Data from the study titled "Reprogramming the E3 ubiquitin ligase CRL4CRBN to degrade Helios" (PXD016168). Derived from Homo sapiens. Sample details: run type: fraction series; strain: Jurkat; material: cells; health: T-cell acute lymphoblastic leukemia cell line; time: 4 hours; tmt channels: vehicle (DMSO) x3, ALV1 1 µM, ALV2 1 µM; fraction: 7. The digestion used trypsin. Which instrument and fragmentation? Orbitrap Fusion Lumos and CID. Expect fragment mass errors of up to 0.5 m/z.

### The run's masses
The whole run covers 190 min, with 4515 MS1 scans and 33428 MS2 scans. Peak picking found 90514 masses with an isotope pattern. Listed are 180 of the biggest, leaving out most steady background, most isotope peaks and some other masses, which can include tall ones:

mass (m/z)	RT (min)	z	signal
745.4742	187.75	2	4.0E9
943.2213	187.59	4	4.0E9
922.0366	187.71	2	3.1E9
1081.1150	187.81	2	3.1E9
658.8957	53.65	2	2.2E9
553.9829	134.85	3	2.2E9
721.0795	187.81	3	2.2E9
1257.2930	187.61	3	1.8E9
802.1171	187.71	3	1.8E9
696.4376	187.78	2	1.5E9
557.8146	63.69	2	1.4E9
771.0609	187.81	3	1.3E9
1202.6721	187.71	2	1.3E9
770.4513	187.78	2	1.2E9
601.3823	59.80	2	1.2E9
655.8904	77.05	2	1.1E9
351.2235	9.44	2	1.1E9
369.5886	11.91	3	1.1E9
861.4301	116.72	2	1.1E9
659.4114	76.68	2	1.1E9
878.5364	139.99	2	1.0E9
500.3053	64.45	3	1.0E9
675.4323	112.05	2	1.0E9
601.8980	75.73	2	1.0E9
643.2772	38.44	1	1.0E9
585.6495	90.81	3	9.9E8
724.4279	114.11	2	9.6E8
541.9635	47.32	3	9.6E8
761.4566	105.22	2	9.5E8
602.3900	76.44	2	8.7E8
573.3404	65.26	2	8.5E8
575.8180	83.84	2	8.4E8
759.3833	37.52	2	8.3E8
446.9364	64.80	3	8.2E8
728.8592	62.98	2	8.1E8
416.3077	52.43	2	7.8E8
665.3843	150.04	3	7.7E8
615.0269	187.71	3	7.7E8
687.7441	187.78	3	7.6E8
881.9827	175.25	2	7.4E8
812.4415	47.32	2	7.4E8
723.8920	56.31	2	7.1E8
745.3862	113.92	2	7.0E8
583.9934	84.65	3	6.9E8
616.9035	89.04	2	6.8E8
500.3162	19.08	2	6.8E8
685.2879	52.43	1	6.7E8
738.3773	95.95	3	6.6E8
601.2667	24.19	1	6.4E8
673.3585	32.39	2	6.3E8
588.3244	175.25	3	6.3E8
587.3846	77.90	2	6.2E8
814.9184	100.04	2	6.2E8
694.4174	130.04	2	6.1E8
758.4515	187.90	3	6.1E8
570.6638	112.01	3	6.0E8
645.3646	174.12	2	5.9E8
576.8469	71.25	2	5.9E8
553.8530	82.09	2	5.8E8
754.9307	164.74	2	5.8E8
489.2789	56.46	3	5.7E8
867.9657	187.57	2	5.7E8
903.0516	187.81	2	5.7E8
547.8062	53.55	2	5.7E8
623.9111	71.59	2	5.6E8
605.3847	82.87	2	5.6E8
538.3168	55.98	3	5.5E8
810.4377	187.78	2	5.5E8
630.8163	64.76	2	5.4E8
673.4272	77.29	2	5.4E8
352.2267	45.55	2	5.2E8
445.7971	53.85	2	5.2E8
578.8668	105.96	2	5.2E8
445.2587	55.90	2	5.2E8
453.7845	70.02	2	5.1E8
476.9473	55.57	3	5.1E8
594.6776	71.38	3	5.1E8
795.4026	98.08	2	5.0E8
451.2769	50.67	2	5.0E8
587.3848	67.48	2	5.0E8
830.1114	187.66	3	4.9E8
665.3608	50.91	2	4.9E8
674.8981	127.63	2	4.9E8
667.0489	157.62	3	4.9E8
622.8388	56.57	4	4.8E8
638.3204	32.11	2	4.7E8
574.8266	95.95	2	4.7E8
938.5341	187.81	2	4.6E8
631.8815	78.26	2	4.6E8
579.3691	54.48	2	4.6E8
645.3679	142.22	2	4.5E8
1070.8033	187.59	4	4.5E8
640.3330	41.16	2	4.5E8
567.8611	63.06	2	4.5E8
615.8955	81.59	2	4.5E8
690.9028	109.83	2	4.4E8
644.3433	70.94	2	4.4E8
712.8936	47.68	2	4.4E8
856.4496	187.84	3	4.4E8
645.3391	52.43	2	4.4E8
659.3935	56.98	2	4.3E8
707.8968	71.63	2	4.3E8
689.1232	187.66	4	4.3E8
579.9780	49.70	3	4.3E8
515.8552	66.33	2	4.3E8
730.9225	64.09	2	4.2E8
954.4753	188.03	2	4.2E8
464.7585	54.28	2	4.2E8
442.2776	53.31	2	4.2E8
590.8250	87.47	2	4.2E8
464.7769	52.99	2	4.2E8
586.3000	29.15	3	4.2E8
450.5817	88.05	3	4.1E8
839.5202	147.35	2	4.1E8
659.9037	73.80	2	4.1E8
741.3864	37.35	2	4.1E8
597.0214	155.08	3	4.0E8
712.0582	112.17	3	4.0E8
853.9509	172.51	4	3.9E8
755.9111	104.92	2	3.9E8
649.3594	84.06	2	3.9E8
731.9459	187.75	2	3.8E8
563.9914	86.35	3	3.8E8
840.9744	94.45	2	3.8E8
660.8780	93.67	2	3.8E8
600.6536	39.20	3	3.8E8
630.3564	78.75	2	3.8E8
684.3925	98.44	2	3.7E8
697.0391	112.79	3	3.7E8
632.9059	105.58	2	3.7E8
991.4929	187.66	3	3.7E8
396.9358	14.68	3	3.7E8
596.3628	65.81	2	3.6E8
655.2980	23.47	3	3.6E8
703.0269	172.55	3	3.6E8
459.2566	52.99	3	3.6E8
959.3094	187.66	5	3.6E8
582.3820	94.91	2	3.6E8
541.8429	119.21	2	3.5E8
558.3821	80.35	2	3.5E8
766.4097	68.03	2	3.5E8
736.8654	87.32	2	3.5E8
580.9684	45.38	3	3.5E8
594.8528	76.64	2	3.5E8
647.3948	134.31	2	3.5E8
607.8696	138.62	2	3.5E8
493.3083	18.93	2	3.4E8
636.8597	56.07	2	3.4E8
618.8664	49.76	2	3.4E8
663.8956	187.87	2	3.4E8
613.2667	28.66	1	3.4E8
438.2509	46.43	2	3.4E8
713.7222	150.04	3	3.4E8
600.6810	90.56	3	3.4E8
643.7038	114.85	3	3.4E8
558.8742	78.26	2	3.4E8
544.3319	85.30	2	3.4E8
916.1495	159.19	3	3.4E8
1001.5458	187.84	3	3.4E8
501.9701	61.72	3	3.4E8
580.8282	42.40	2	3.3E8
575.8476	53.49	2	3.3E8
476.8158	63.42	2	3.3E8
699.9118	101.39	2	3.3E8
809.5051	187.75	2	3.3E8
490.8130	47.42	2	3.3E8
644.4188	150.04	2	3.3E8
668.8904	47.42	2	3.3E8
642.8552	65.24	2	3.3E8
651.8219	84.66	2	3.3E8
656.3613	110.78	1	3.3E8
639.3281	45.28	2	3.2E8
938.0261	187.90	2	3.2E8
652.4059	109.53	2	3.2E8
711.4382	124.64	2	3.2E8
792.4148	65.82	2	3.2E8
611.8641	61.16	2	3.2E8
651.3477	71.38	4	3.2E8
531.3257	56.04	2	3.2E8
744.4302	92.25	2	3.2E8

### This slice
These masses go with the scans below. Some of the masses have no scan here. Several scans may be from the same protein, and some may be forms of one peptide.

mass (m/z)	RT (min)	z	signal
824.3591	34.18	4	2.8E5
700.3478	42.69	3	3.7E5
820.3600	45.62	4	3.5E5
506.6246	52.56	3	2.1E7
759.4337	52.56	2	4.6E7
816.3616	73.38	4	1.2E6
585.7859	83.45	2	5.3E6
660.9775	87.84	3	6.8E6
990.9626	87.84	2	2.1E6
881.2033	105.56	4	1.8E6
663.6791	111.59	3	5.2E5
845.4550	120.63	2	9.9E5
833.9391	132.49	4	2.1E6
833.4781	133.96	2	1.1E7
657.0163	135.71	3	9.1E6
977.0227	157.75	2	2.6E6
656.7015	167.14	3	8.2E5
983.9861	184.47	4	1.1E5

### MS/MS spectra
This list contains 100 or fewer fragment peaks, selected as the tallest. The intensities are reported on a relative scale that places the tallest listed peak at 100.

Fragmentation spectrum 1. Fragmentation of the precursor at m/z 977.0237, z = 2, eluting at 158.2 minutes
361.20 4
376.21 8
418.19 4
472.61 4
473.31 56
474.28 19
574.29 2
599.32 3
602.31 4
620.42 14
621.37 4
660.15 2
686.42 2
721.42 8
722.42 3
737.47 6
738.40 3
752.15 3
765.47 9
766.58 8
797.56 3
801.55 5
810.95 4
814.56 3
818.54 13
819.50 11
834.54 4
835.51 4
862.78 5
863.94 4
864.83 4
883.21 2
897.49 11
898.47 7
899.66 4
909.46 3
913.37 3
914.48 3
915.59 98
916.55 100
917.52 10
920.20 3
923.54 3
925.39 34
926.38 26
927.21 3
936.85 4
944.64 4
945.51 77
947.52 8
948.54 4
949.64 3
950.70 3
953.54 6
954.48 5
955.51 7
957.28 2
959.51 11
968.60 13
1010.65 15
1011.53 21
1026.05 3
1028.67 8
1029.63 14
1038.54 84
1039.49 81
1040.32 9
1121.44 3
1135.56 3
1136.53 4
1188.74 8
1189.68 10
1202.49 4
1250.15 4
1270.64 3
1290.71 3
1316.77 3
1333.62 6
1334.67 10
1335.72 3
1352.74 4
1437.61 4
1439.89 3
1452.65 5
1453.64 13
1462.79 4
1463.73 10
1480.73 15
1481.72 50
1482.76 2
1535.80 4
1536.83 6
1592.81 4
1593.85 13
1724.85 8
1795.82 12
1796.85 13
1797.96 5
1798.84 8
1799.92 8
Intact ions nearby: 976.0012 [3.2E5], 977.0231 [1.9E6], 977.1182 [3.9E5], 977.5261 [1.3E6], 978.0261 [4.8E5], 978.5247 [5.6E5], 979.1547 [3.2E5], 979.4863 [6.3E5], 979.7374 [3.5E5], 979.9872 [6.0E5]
Fragment annotation: 376.21 y1 +K[TMT6plex], 473.31 y2 +P, 620.42 y3 +F, 721.42 y4 +T, 818.54 y5 +P, 915.59 y6 +P, 1028.67 y7 +L, 1188.74 y8 +C[Carbamidomethyl], 1535.80 y11 +PSY, 1592.81 y12 +G, 361.20 b1 +[TMT6plex]-M, 418.19 b2 +G, 602.31 b4 +PS, 765.47 b5 +Y, 925.39 b6 +C[Carbamidomethyl], 1038.54 b7 +L, 1135.56 b8 +P, 1333.62 b10 +PT, 1480.73 b11 +F, 801.55 y5-NH3, 1010.65 y7-H2O, 1011.53 y7-NH3, 1334.67 y9-NH3, 1462.79 b11-H2O, 1463.73 b11-NH3, 574.29 a4, 737.47 a5, 897.49 a6 or y6-H2O, 474.28 y2 isotope, 621.37 y3 isotope, 722.42 y4 isotope, 1335.72 y9-NH3 isotope
Likeliest peptide: [TMT6plex]-MGPSYC[Carbamidomethyl]LPPTFPK[TMT6plex], very strong
From: Phosphoribosylformylglycinamidine synthase (PFAS, O15067)

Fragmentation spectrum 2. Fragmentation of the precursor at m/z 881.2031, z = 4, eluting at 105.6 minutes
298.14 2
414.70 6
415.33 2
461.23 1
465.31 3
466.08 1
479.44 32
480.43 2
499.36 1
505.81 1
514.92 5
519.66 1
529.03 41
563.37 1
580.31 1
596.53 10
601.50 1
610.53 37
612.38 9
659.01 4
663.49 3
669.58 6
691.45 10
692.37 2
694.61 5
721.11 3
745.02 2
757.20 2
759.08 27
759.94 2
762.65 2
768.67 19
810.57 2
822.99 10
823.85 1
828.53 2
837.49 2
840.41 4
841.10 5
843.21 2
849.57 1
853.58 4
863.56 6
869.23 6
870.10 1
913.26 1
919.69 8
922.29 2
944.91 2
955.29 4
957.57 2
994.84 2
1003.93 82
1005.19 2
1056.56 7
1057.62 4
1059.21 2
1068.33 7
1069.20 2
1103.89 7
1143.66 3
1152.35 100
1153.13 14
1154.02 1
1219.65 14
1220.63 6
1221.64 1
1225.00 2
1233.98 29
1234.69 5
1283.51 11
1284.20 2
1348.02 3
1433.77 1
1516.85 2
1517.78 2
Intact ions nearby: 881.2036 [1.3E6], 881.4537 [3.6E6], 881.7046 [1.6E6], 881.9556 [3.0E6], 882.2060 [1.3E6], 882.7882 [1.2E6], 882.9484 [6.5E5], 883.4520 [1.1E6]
Fragment annotation: 721.11 y12++, 840.41 y15++ +PAA, 869.23 y16++ +G, 919.69 y17++ +T, 955.29 y18++ +A, 1003.93 y19++ +P, 669.58 y19+++, 1068.33 y20++ +E, 1103.89 y21++ +A, 1152.35 y22++ +P, 768.67 y22+++, 1233.98 y23++ +Y, 822.99 y23+++, 1283.51 y24++ +V, 1348.02 y25++ +E, 691.45 b4, 414.70 b5++ +H, 479.44 b6++ +E, 1056.56 b7 +V, 529.03 b7++, 1219.65 b8 +Y, 610.53 b8++, 659.01 b9++ +P, 694.61 b10++ +A, 1516.85 b11 +E, 759.08 b11++, 843.21 b13++ +PA, 922.29 b15++ +TG, 810.57 b5-H2O, 692.37 b4 isotope, 1057.62 b7 isotope, 1220.63 b8 isotope, 1517.78 b11 isotope
Likeliest peptide: [TMT6plex]-VSFQHEVYPAEPATGPAAPSQELEERPLSR, very strong
From: Autophagy-related protein 2 homolog A (ATG2A, Q2TAZ0)

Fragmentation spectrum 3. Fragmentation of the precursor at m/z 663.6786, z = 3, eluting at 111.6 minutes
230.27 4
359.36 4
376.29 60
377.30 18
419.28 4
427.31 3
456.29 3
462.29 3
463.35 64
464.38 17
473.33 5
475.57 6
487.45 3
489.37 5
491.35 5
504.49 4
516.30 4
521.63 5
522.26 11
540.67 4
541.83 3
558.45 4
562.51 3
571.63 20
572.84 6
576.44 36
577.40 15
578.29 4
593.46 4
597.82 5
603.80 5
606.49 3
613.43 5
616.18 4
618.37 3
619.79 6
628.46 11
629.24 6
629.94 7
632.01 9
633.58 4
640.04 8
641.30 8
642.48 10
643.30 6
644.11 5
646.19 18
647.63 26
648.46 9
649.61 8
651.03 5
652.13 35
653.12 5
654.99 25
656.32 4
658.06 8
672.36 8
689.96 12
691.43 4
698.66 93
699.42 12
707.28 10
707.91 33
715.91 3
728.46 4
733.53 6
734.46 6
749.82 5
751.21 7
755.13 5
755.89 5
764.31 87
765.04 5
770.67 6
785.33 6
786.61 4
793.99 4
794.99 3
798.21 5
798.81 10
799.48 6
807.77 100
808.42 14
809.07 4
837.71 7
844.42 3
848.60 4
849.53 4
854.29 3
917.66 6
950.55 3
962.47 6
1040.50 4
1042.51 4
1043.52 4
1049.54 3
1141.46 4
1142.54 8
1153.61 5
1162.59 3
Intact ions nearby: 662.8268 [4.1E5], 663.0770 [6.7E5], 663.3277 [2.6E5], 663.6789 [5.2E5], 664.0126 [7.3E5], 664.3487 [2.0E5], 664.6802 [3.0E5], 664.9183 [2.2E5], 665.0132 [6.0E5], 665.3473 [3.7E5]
Fragment annotation: 376.29 y1 +K[TMT6plex], 463.35 y2 +S, 576.44 y3 +L, 647.63 y4 +A, 848.60 y6 +NS, 785.33 b4, 1042.51 b6 +QE, 1141.46 b7 +V, 571.63 b7++, 628.46 b8++ +N, 707.28 b10++ +SA, 764.31 b11++ +L, 807.77 b12++ +S, 698.66 b10-H2O++, 798.81 b12-H2O++ or b12-NH3++, 377.30 y1 isotope, 464.38 y2 isotope, 577.40 y3 isotope, 648.46 y4 isotope
Likeliest peptide: [TMT6plex]-C[Carbamidomethyl]YTMQEVNSALSK[TMT6plex], very strong
From: Integrator complex subunit 9 (INTS9, Q9NV88)

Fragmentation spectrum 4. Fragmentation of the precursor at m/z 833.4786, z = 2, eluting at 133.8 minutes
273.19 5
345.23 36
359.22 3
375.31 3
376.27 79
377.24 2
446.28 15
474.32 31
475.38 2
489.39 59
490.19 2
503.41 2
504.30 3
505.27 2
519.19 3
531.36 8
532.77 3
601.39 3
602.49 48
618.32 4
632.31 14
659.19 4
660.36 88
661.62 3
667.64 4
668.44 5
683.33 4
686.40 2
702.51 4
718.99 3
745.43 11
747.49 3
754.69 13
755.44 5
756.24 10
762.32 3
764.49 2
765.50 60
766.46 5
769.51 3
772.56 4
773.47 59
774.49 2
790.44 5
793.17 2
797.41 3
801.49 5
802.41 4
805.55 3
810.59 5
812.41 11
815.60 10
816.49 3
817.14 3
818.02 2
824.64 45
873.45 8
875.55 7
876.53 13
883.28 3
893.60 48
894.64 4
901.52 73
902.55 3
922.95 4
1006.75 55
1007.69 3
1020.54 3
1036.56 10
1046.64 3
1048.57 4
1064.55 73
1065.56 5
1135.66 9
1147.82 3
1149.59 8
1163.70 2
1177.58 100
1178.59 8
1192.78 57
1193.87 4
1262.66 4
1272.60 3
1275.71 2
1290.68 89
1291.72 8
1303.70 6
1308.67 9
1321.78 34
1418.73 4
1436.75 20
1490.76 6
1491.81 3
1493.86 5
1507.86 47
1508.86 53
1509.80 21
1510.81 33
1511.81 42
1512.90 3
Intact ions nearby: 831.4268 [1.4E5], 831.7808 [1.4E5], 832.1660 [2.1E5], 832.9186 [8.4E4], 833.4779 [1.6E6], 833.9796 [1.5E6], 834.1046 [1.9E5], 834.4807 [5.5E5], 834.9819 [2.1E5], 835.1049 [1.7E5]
Fragment annotation: 376.27 y1 +K[TMT6plex], 489.39 y2 +I, 602.49 y3 +L, 765.50 y4 +Y, 893.60 y5 +Q, 1006.75 y6 +I, 1135.66 y7 +E, 1192.78 y8 +G, 1321.78 y9 +E, 345.23 b1 +[TMT6plex]-D, 474.32 b2 +E, 531.36 b3 +G, 660.36 b4 +E, 773.47 b5 +I, 901.52 b6 +Q, 1064.55 b7 +Y, 1177.58 b8 +L, 1290.68 b9 +I, 359.22 y1-NH3, 747.49 y4-H2O, 875.55 y5-H2O, 876.53 y5-NH3, 1303.70 y9-H2O, 446.28 a2, 632.31 a4, 745.43 a5, 873.45 a6, 1036.56 a7, 1149.59 a8, 824.64 precursor-H2O++, 377.24 y1 isotope, 475.38 b2 isotope, 490.19 y2 isotope, 766.46 y4 isotope, 774.49 b5 isotope, 894.64 y5 isotope, 902.55 b6 isotope, 1007.69 y6 isotope, 1065.56 b7 isotope, 1178.59 b8 isotope, 1193.87 y8 isotope, 1291.72 b9 isotope
Likeliest peptide: [TMT6plex]-DEGEIQYLIK[TMT6plex], very strong
From: Chromodomain-helicase-DNA-binding protein 2 (CHD2, O14647)

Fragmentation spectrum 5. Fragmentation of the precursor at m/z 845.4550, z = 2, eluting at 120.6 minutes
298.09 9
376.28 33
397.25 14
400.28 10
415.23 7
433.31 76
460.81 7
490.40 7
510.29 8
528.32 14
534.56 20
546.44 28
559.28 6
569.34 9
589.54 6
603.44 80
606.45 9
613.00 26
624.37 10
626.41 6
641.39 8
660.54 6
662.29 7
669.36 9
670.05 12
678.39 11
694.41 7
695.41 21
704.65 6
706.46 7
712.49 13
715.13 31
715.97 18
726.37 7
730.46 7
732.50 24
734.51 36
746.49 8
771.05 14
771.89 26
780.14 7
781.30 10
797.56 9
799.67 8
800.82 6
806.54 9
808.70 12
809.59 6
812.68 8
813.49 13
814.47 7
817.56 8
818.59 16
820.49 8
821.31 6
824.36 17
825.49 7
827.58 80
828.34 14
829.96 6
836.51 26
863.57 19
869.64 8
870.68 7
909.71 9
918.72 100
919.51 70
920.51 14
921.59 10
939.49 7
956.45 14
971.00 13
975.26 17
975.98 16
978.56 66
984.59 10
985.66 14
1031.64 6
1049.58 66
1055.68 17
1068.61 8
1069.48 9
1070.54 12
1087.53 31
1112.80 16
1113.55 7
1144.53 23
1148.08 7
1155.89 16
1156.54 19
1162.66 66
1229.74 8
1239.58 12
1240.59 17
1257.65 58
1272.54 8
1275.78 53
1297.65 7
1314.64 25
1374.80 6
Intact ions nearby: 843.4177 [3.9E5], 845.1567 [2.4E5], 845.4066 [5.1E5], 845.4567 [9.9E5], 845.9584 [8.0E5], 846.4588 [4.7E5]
Fragment annotation: 376.28 y1 +K[TMT6plex], 433.31 y2 +G, 546.44 y3 +L, 603.44 y4 +G, 734.51 y5 +M, 863.57 y6 +E, 978.56 y7 +D, 1049.58 y8 +A, 1162.66 y9 +L, 1275.78 y10 +I, 1374.80 y11 +V, 415.23 b4, 528.32 b5 +I, 641.39 b6 +L, 712.49 b7 +A, 827.58 b8 +D, 956.45 b9 +E, 1087.53 b10 +M, 1144.53 b11 +G, 1257.65 b12 +L, 1314.64 b13 +G, 1031.64 y8-H2O, 298.09 b3-H2O, 397.25 b4-H2O, 510.29 b5-H2O, 624.37 b6-NH3, 694.41 b7-H2O, 695.41 b7-NH3, 939.49 b9-NH3, 1069.48 b10-H2O, 1070.54 b10-NH3, 1239.58 b12-H2O, 1240.59 b12-NH3, 1297.65 b13-NH3, 1229.74 a12, 836.51 precursor-H2O++
Likeliest peptide: NNSVILADEMGLGK[TMT6plex], very strong
From: Chromodomain-helicase-DNA-binding protein 2 (CHD2, O14647)

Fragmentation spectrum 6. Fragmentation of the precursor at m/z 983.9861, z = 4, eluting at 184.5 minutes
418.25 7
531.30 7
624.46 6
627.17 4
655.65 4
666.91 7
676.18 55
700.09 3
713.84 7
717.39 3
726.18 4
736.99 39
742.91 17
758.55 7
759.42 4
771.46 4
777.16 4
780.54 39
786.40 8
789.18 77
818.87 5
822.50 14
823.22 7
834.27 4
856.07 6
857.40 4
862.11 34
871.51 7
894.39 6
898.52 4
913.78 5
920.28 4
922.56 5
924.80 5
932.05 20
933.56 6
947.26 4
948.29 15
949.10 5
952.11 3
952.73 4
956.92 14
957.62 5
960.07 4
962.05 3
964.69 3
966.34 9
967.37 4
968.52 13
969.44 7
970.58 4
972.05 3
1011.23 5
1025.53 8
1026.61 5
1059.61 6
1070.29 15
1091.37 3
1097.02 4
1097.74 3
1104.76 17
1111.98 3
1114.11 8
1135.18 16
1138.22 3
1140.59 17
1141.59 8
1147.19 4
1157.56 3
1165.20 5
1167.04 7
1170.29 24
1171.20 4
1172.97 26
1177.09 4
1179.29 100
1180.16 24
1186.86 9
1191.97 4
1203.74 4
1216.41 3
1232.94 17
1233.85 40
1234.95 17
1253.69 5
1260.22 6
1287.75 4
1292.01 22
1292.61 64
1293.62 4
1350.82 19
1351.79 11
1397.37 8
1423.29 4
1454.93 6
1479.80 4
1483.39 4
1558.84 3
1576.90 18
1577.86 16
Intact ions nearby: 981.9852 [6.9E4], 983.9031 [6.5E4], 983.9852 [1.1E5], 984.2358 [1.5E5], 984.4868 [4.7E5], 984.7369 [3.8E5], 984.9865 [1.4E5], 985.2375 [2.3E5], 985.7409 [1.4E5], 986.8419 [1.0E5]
Fragment annotation: 418.25 y4, 531.30 y5 +L, 758.55 y7 +NI, 871.51 y8 +I, 968.52 y9 +P, 1025.53 y10 +G, 1140.59 y11 +N[Deamidated], 1350.82 y13 +PL, 1479.80 y14 +E, 1576.90 y15 +P, 789.18 y15++, 1011.23 y19++, 956.92 b14++, 1070.29 b16++ +PE, 742.91 b17+++ +S, 1179.29 b18++ +M, 862.11 b20+++ +PE, 1397.37 b22++ +PL, 932.05 b22+++, 1454.93 b23++ +N[Deamidated], 1483.39 b24++ +G, 1135.18 b28+++, 1172.97 b29+++ +L, 1558.84 y15-H2O, 717.39 b4-H2O, 1104.76 b17-H2O++, 1170.29 b18-H2O++, 676.18 b9++ or y13++, 1292.01 b20++ or y24++, 759.42 y7 isotope, 969.44 y9 isotope, 1026.61 y10 isotope, 1141.59 y11 isotope, 1351.79 y13 isotope, 1577.86 y15 isotope
Likeliest peptide: [TMT6plex]-M[Oxidation]TEQHFPHPIQSFSPESMPEPLN[Deamidated]GPINILGEGR, strong / [TMT6plex]-MTEQHFPHPIQSFSPESM[Oxidation]PEPLN[Deamidated]GPINILGEGR, very weak
Same sequence; the site is what is uncertain.
From: Phosphoribosylformylglycinamidine synthase (PFAS, O15067)

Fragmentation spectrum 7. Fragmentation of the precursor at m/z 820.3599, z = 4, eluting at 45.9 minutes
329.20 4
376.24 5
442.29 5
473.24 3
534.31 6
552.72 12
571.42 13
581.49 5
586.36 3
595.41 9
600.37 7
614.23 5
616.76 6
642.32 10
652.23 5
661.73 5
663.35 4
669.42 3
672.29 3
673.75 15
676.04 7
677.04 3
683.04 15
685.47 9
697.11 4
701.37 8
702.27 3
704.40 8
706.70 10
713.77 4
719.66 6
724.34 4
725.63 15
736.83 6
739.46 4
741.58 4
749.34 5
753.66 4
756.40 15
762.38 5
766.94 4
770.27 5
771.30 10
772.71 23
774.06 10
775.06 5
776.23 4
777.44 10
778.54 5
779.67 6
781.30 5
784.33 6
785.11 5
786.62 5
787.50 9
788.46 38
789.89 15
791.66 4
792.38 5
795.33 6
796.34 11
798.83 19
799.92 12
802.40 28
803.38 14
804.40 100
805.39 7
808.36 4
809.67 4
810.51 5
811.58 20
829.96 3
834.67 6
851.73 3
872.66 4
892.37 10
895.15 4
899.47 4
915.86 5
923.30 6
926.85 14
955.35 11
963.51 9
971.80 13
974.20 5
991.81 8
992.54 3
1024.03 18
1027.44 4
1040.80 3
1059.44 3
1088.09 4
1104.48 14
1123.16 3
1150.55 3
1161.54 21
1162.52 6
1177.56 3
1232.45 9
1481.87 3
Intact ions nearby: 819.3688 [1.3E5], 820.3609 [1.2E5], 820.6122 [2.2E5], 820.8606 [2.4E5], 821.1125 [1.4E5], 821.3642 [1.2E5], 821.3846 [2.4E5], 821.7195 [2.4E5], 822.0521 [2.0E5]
Fragment annotation: 534.31 y4, 663.35 y5 +E, 777.44 y6 +N, 892.37 y7 +D, 1104.48 y9 +PD, 552.72 y9++, 1161.54 y10 +G, 1232.45 y11 +A, 685.47 y12++ +H, 713.77 y13++ +G, 1123.16 y19++, 772.71 y20+++ +A, 473.24 b3 +[TMT6plex]-EGG, 586.36 b4 +I, 701.37 b5 +D, 963.51 b7 +M[Oxidation]D, 926.85 b14++, 1024.03 b16++ +GH, 683.04 b16+++, 1059.44 b17++ +A, 706.70 b17+++, 1088.09 b18++ +G, 991.81 b25+++, 955.35 b15++ or y25+++, 702.27 b5 isotope, 1162.52 y10 isotope
Likeliest peptide: [TMT6plex]-EGGIDM[Oxidation]DAFQEREEGHAGPDDNEEVMR, very strong
From: General transcription factor IIE subunit 1 (GTF2E1, P29083)

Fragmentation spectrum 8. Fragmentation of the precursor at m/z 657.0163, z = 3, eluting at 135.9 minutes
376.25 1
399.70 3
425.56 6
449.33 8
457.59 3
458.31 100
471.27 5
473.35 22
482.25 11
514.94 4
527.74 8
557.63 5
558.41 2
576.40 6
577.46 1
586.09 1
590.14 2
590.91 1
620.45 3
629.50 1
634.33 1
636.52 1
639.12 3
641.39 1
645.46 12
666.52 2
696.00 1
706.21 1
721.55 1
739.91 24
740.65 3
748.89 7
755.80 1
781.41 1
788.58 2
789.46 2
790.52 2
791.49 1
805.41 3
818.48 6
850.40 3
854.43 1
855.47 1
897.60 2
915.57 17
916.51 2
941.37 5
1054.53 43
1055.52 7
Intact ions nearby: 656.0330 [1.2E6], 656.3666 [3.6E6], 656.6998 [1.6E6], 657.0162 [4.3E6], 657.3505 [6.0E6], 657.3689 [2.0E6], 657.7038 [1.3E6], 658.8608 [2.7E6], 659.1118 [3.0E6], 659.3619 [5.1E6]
Compared with scan 1, the neutral mass is about 15.99 Da heavier. The peaks in common include that scan's y2, y3, y5 and y6. Shifted by that mass: scan 1's b6 to 941.37, b7 to 1054.53.
Fragment annotation: 473.35 y2 +PK[TMT6plex], 620.45 y3 +F, 818.48 y5 +PT, 915.57 y6 +P, 458.31 y6++, 514.94 y7++ +L, 941.37 b6, 471.27 b6++, 1054.53 b7 +L, 527.74 b7++, 576.40 b8++ +P, 748.89 b11++ +PTF, 897.60 y6-H2O, 449.33 y6-H2O++, 666.52 b10-H2O++, 739.91 b11-H2O++, 916.51 y6 isotope, 1055.52 b7 isotope
Likeliest peptide: [TMT6plex]-M[Oxidation]GPSYC[Carbamidomethyl]LPPTFPK[TMT6plex], very strong
From: Phosphoribosylformylglycinamidine synthase (PFAS, O15067)

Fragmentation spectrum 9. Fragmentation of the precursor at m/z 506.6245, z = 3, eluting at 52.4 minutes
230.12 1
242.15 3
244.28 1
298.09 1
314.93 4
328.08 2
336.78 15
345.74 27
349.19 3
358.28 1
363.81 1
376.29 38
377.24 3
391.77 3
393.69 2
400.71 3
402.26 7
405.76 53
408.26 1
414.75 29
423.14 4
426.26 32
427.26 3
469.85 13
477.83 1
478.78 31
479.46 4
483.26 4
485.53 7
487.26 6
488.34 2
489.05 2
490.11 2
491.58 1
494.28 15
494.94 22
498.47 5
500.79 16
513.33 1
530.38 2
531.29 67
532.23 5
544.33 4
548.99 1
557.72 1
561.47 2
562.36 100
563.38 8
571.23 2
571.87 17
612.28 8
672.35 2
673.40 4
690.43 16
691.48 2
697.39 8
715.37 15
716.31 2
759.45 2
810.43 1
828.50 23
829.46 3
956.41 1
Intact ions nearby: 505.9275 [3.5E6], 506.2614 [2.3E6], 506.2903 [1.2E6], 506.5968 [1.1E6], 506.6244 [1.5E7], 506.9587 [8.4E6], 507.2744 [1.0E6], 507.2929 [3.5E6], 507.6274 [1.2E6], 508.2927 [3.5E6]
Fragment annotation: 376.29 y1 +K[TMT6plex], 562.36 y3 +GE, 690.43 y4 +Q, 345.74 y4++, 402.26 y5++ +L, 494.28 y7++ +PS, 531.29 b3 +[TMT6plex]-DSV, 715.37 b5 +PS, 828.50 b6 +L, 414.75 b6++, 478.78 b7++ +Q, 571.87 b9++ +GE, 487.26 y2-H2O, 673.40 y4-NH3, 697.39 b5-H2O, 349.19 b5-H2O++, 405.76 b6-H2O++, 469.85 b7-H2O++, 498.47 b8-H2O++, 500.79 precursor-H2O+++, 377.24 y1 isotope, 488.34 y2-H2O isotope, 532.23 b3 isotope, 563.38 y3 isotope, 691.48 y4 isotope, 716.31 b5 isotope, 829.46 b6 isotope
Likeliest peptide: [TMT6plex]-DSVPSLQGEK[TMT6plex], very strong
From: Protein max (MAX, P61244)

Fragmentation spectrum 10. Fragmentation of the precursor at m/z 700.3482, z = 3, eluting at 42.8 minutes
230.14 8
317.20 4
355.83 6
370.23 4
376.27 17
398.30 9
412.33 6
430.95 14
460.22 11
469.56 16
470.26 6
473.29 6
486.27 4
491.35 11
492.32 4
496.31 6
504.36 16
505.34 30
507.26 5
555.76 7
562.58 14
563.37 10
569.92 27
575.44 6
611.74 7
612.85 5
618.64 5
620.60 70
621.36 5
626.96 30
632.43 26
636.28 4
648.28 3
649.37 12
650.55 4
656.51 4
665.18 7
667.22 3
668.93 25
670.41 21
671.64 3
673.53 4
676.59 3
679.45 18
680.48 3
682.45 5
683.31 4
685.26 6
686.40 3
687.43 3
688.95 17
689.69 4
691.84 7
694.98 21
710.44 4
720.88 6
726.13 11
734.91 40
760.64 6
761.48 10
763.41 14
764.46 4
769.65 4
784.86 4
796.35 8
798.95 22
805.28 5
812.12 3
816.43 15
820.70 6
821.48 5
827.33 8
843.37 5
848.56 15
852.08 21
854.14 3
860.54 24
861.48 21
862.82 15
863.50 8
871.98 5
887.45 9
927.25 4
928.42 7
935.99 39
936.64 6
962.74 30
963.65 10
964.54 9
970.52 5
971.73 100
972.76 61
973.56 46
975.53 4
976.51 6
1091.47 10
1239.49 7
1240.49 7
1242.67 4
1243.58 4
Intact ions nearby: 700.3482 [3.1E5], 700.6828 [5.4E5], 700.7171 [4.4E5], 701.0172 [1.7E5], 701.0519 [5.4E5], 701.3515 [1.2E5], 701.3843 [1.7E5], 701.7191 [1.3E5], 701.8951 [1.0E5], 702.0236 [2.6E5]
Fragment annotation: 376.27 y1 +K[TMT6plex], 491.35 y2 +D, 649.37 y4 +SA, 763.41 y5 +N, 860.54 y6 +P, 430.95 y6++, 975.53 y7 +D, 460.22 b2 +[TMT6plex]-N[Deamidated]D, 710.44 b4 +IH, 505.34 b7++ +LDA, 1239.49 b9 +DD, 620.60 b9++, 668.93 b10++ +P, 726.13 b11++ +N, 862.82 b14++ +SAD, 473.29 y2-H2O, 632.43 y4-NH3, 317.20 a1, 562.58 y3 or b8++, 492.32 y2 isotope, 650.55 y4 isotope, 764.46 y5 isotope, 1240.49 b9 isotope
Likeliest peptide: [TMT6plex]-N[Deamidated]DIHLDADDPNSADK[TMT6plex], strong
From: Protein SCAF11 (SCAF11, Q99590)

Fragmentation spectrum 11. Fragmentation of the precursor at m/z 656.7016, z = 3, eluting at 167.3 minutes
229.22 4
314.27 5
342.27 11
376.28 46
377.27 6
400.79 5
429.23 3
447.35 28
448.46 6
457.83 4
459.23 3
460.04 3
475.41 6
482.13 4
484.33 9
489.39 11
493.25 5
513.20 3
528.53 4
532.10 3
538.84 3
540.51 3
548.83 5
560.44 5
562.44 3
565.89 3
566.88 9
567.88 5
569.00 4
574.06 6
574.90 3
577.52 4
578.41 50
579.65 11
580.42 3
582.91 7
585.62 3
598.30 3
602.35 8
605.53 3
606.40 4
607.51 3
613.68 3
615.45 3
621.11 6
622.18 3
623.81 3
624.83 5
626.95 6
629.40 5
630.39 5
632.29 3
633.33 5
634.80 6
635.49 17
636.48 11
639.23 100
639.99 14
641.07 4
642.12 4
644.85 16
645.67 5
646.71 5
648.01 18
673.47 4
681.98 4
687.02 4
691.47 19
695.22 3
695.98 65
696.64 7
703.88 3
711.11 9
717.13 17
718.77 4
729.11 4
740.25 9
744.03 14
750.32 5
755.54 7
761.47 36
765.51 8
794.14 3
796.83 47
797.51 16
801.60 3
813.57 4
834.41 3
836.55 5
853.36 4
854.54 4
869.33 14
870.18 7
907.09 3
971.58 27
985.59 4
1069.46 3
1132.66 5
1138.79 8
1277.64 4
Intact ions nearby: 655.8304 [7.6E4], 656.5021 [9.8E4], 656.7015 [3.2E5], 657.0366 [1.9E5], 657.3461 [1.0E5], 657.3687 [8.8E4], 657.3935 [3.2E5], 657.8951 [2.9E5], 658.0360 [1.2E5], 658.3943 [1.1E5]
Fragment annotation: 376.28 y1 +K[TMT6plex], 447.35 y2 +A, 578.41 y3 +M, 691.47 y4 +I, 834.41 b5, 1277.64 b9, 639.23 b9++, 695.98 b10++ +I, 761.47 b11++ +M, 796.83 b12++ +A, 377.27 y1 isotope, 448.46 y2 isotope
Likeliest peptide: [TMT6plex]-SEFLQESNLIMAK[TMT6plex], very strong
From: Tetratricopeptide repeat protein 7B (TTC7B, Q86TV6)

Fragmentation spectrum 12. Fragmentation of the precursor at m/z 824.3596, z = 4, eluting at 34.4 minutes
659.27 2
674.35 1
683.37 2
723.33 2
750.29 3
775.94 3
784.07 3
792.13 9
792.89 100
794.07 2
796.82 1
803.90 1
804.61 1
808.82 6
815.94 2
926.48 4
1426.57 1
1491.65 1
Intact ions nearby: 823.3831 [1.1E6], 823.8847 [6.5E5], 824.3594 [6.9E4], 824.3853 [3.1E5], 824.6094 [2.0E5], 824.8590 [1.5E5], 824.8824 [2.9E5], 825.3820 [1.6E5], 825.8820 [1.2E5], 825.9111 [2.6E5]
Fragment annotation: none
Likeliest peptide: [TMT6plex]-EGGIDM[Oxidation]DAFQEREEGHAGPDDNEEVM[Oxidation]R, weak
From: General transcription factor IIE subunit 1 (GTF2E1, P29083), if the peptide is right

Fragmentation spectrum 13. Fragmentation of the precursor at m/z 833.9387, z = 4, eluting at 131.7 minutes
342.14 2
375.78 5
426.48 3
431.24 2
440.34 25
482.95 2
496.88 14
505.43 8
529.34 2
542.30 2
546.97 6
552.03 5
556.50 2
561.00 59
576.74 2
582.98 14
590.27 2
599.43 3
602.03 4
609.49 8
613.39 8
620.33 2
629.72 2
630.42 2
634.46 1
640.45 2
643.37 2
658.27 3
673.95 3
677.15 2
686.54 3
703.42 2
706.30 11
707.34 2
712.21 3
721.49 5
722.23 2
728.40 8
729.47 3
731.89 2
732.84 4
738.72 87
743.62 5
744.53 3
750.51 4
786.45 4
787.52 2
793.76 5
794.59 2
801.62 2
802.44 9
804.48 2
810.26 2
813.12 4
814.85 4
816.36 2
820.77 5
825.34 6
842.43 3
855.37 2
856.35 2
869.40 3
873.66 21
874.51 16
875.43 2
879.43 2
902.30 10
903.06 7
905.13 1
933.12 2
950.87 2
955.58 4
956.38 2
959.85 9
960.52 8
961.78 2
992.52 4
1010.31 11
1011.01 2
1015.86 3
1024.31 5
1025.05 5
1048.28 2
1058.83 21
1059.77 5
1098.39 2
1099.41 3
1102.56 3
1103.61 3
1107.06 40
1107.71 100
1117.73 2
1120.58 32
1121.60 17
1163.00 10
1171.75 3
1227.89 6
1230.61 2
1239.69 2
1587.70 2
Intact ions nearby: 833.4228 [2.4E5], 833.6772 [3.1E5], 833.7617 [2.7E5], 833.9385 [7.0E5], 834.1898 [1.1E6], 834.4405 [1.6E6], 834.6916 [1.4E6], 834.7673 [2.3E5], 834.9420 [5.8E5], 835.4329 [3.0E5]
Fragment annotation: 728.40 y6, 842.43 y7 +N, 955.58 y8 +L, 1239.69 y10 +HF, 933.12 y17++, 961.78 y18++ +G, 1010.31 y19++ +P, 1058.83 y20++ +P, 1107.06 y21++ +P, 738.72 y21+++, 1227.89 y23++ +LQ, 613.39 b4, 750.51 b5 +H, 375.78 b5++, 879.43 b6 +E, 440.34 b6++, 992.52 b7 +L, 496.88 b7++, 1120.58 b8 +Q, 561.00 b8++, 609.49 b9++ +P, 1103.61 b8-NH3, 706.30 y20+++ or b11++, 729.47 y6 isotope, 956.38 y8 isotope, 1121.60 b8 isotope
Likeliest peptide: [TMT6plex]-GPTQHELQPPPGGPGTLSLHFLNPQEAQR, very strong
From: Sharpin (SHARPIN, Q9H0F6)

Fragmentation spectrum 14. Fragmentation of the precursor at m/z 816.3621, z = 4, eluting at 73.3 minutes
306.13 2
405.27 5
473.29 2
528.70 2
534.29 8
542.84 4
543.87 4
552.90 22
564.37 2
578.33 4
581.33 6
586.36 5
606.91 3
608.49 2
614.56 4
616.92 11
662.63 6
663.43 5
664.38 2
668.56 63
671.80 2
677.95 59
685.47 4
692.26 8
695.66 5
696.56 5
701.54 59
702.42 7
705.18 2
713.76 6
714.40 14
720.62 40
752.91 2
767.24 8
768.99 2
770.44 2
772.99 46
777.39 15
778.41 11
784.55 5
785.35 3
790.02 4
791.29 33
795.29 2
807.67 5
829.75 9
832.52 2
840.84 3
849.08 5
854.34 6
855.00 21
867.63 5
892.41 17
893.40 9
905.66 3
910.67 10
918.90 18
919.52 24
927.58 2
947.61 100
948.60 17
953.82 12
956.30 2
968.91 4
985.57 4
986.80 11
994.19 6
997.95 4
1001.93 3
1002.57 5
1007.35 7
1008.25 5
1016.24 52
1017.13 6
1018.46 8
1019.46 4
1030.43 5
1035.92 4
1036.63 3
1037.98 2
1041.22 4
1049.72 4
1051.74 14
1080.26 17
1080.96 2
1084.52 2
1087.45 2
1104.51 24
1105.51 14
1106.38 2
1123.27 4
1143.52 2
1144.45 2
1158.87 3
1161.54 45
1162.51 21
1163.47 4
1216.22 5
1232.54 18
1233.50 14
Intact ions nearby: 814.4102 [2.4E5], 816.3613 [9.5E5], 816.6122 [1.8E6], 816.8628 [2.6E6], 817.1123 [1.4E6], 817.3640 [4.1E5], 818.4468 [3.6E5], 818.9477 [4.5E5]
Compared with scan 7, the neutral mass is about 15.99 Da lighter. The peaks in common include that scan's y4, y6, y7, y9, y9++, y10, y11 and y20+++. Shifted by that mass, divided by the ion's charge: scan 7's b14++ to 918.90, b16++ to 1016.24, b16+++ to 677.95, b17++ to 1051.74, b18++ to 1080.26.
Fragment annotation: 306.13 y2 +MR, 405.27 y3 +V, 534.29 y4 +E, 777.39 y6 +NE, 892.41 y7 +D, 1104.51 y9 +PD, 552.90 y9++, 1161.54 y10 +G, 1232.54 y11 +A, 616.92 y11++, 985.57 y17++, 772.99 y20+++ +AFQ, 1216.22 y21++ +D, 473.29 b3 +[TMT6plex]-EGG, 586.36 b4 +I, 832.52 b6 +DM, 1018.46 b8 +DA, 918.90 b14++, 947.61 b15++ +G, 1016.24 b16++ +H, 677.95 b16+++, 1051.74 b17++ +A, 1080.26 b18++ +G, 720.62 b18+++, 791.29 b20+++ +PD, 829.75 b21+++ +D, 953.82 b24+++ +NEE, 986.80 b25+++ +V, 1087.45 y9-NH3, 1143.52 y10-H2O, 701.54 b5 or b17+++, 910.67 b23+++ or b14-NH3++, 893.40 y7 isotope, 1019.46 b8 isotope, 1105.51 y9 isotope, 1162.51 y10 isotope, 1233.50 y11 isotope
Likeliest peptide: [TMT6plex]-EGGIDMDAFQEREEGHAGPDDNEEVMR, very strong
From: General transcription factor IIE subunit 1 (GTF2E1, P29083)

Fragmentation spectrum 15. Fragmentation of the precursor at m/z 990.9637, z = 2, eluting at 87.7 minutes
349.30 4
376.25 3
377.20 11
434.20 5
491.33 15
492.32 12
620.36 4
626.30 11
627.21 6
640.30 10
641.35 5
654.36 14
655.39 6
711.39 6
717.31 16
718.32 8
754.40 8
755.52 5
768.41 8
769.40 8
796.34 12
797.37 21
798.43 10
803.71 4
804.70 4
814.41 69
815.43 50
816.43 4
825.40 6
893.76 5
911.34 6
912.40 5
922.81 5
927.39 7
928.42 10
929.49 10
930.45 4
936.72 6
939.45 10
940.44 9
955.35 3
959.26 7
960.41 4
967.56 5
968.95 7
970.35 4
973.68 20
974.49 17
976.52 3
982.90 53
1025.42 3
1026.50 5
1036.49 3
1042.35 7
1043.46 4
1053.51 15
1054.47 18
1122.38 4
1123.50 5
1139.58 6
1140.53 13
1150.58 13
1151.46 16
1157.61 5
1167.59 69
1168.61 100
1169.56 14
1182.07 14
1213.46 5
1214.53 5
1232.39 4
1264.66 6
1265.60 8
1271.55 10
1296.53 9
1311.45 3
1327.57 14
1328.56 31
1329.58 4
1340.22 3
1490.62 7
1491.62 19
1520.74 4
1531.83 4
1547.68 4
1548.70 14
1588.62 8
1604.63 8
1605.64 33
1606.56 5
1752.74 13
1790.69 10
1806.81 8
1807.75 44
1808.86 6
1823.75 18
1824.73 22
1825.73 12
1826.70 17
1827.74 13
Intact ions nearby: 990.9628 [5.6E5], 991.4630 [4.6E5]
Fragment annotation: 434.20 y4, 620.36 y5 +W, 717.31 y6 +P, 814.41 y7 +P, 928.42 y8 +N, 1213.46 y11 +GNN, 1327.57 y13 +GG, 1490.62 y14 +Y, 1604.63 y15 +N, 491.33 b2 +[TMT6plex]-FN, 654.36 b3 +Y, 711.39 b4 +G, 768.41 b5 +G, 825.40 b6 +G, 939.45 b7 +N, 1053.51 b8 +N, 1167.59 b9 +N, 1264.66 b10 +P, 1547.68 b12 +PW, 1806.81 b15 +GSD, 796.34 y7-H2O, 1036.49 b8-NH3, 1150.58 b9-NH3, 349.30 a1, 626.30 a3, 377.20 y3 or b1, 797.37 y7-NH3 or a6, 982.90 precursor-NH3++, 655.39 b3 isotope, 718.32 y6 isotope, 1214.53 y11 isotope
Likeliest peptide: [TMT6plex]-FNYGGGNNNPPWGSDR, very strong
From: Chromodomain-helicase-DNA-binding protein 2 (CHD2, O14647)

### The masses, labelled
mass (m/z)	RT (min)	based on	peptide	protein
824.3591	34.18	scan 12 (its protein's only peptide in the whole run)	[TMT6plex]-EGGIDM[Oxidation]DAFQEREEGHAGPDDNEEVM[Oxidation]R (uncertain)	GTF2E1, if the peptide is right (rests on one peptide)
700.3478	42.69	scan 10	[TMT6plex]-N[Deamidated]DIHLDADDPNSADK[TMT6plex]	SCAF11
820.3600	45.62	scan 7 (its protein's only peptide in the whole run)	[TMT6plex]-EGGIDM[Oxidation]DAFQEREEGHAGPDDNEEVMR	GTF2E1 (rests on one peptide)
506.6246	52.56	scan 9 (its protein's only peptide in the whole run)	[TMT6plex]-DSVPSLQGEK[TMT6plex]	MAX (rests on one peptide)
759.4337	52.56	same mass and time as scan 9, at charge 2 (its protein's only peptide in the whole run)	[TMT6plex]-DSVPSLQGEK[TMT6plex]	MAX (rests on one peptide)
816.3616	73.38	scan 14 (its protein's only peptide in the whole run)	[TMT6plex]-EGGIDMDAFQEREEGHAGPDDNEEVMR	GTF2E1 (rests on one peptide)
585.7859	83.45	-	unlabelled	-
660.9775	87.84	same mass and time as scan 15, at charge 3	[TMT6plex]-FNYGGGNNNPPWGSDR	CHD2
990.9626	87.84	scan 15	[TMT6plex]-FNYGGGNNNPPWGSDR	CHD2
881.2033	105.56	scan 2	[TMT6plex]-VSFQHEVYPAEPATGPAAPSQELEERPLSR	ATG2A
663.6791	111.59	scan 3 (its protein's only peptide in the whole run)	[TMT6plex]-C[Carbamidomethyl]YTMQEVNSALSK[TMT6plex]	INTS9 (rests on one peptide)
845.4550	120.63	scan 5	NNSVILADEMGLGK[TMT6plex]	CHD2
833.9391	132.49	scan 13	[TMT6plex]-GPTQHELQPPPGGPGTLSLHFLNPQEAQR	SHARPIN
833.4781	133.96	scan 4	[TMT6plex]-DEGEIQYLIK[TMT6plex]	CHD2
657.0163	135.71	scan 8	[TMT6plex]-M[Oxidation]GPSYC[Carbamidomethyl]LPPTFPK[TMT6plex]	PFAS
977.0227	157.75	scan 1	[TMT6plex]-MGPSYC[Carbamidomethyl]LPPTFPK[TMT6plex]	PFAS
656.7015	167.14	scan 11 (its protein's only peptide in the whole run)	[TMT6plex]-SEFLQESNLIMAK[TMT6plex]	TTC7B (rests on one peptide)
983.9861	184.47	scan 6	[TMT6plex]-M[Oxidation]TEQHFPHPIQSFSPESMPEPLN[Deamidated]GPINILGEGR (site uncertain)	PFAS

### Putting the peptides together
- Scans 1, 6 and 8: 2 peptides of Phosphoribosylformylglycinamidine synthase (PFAS, O15067). These scans cover residues 149-181 and 1039-1051 of its 1338 residues.
- Scans 4, 5 and 15: 3 peptides of Chromodomain-helicase-DNA-binding protein 2 (CHD2, O14647). These scans cover residues 301-310, 502-515 and 1646-1661 of its 1828 residues.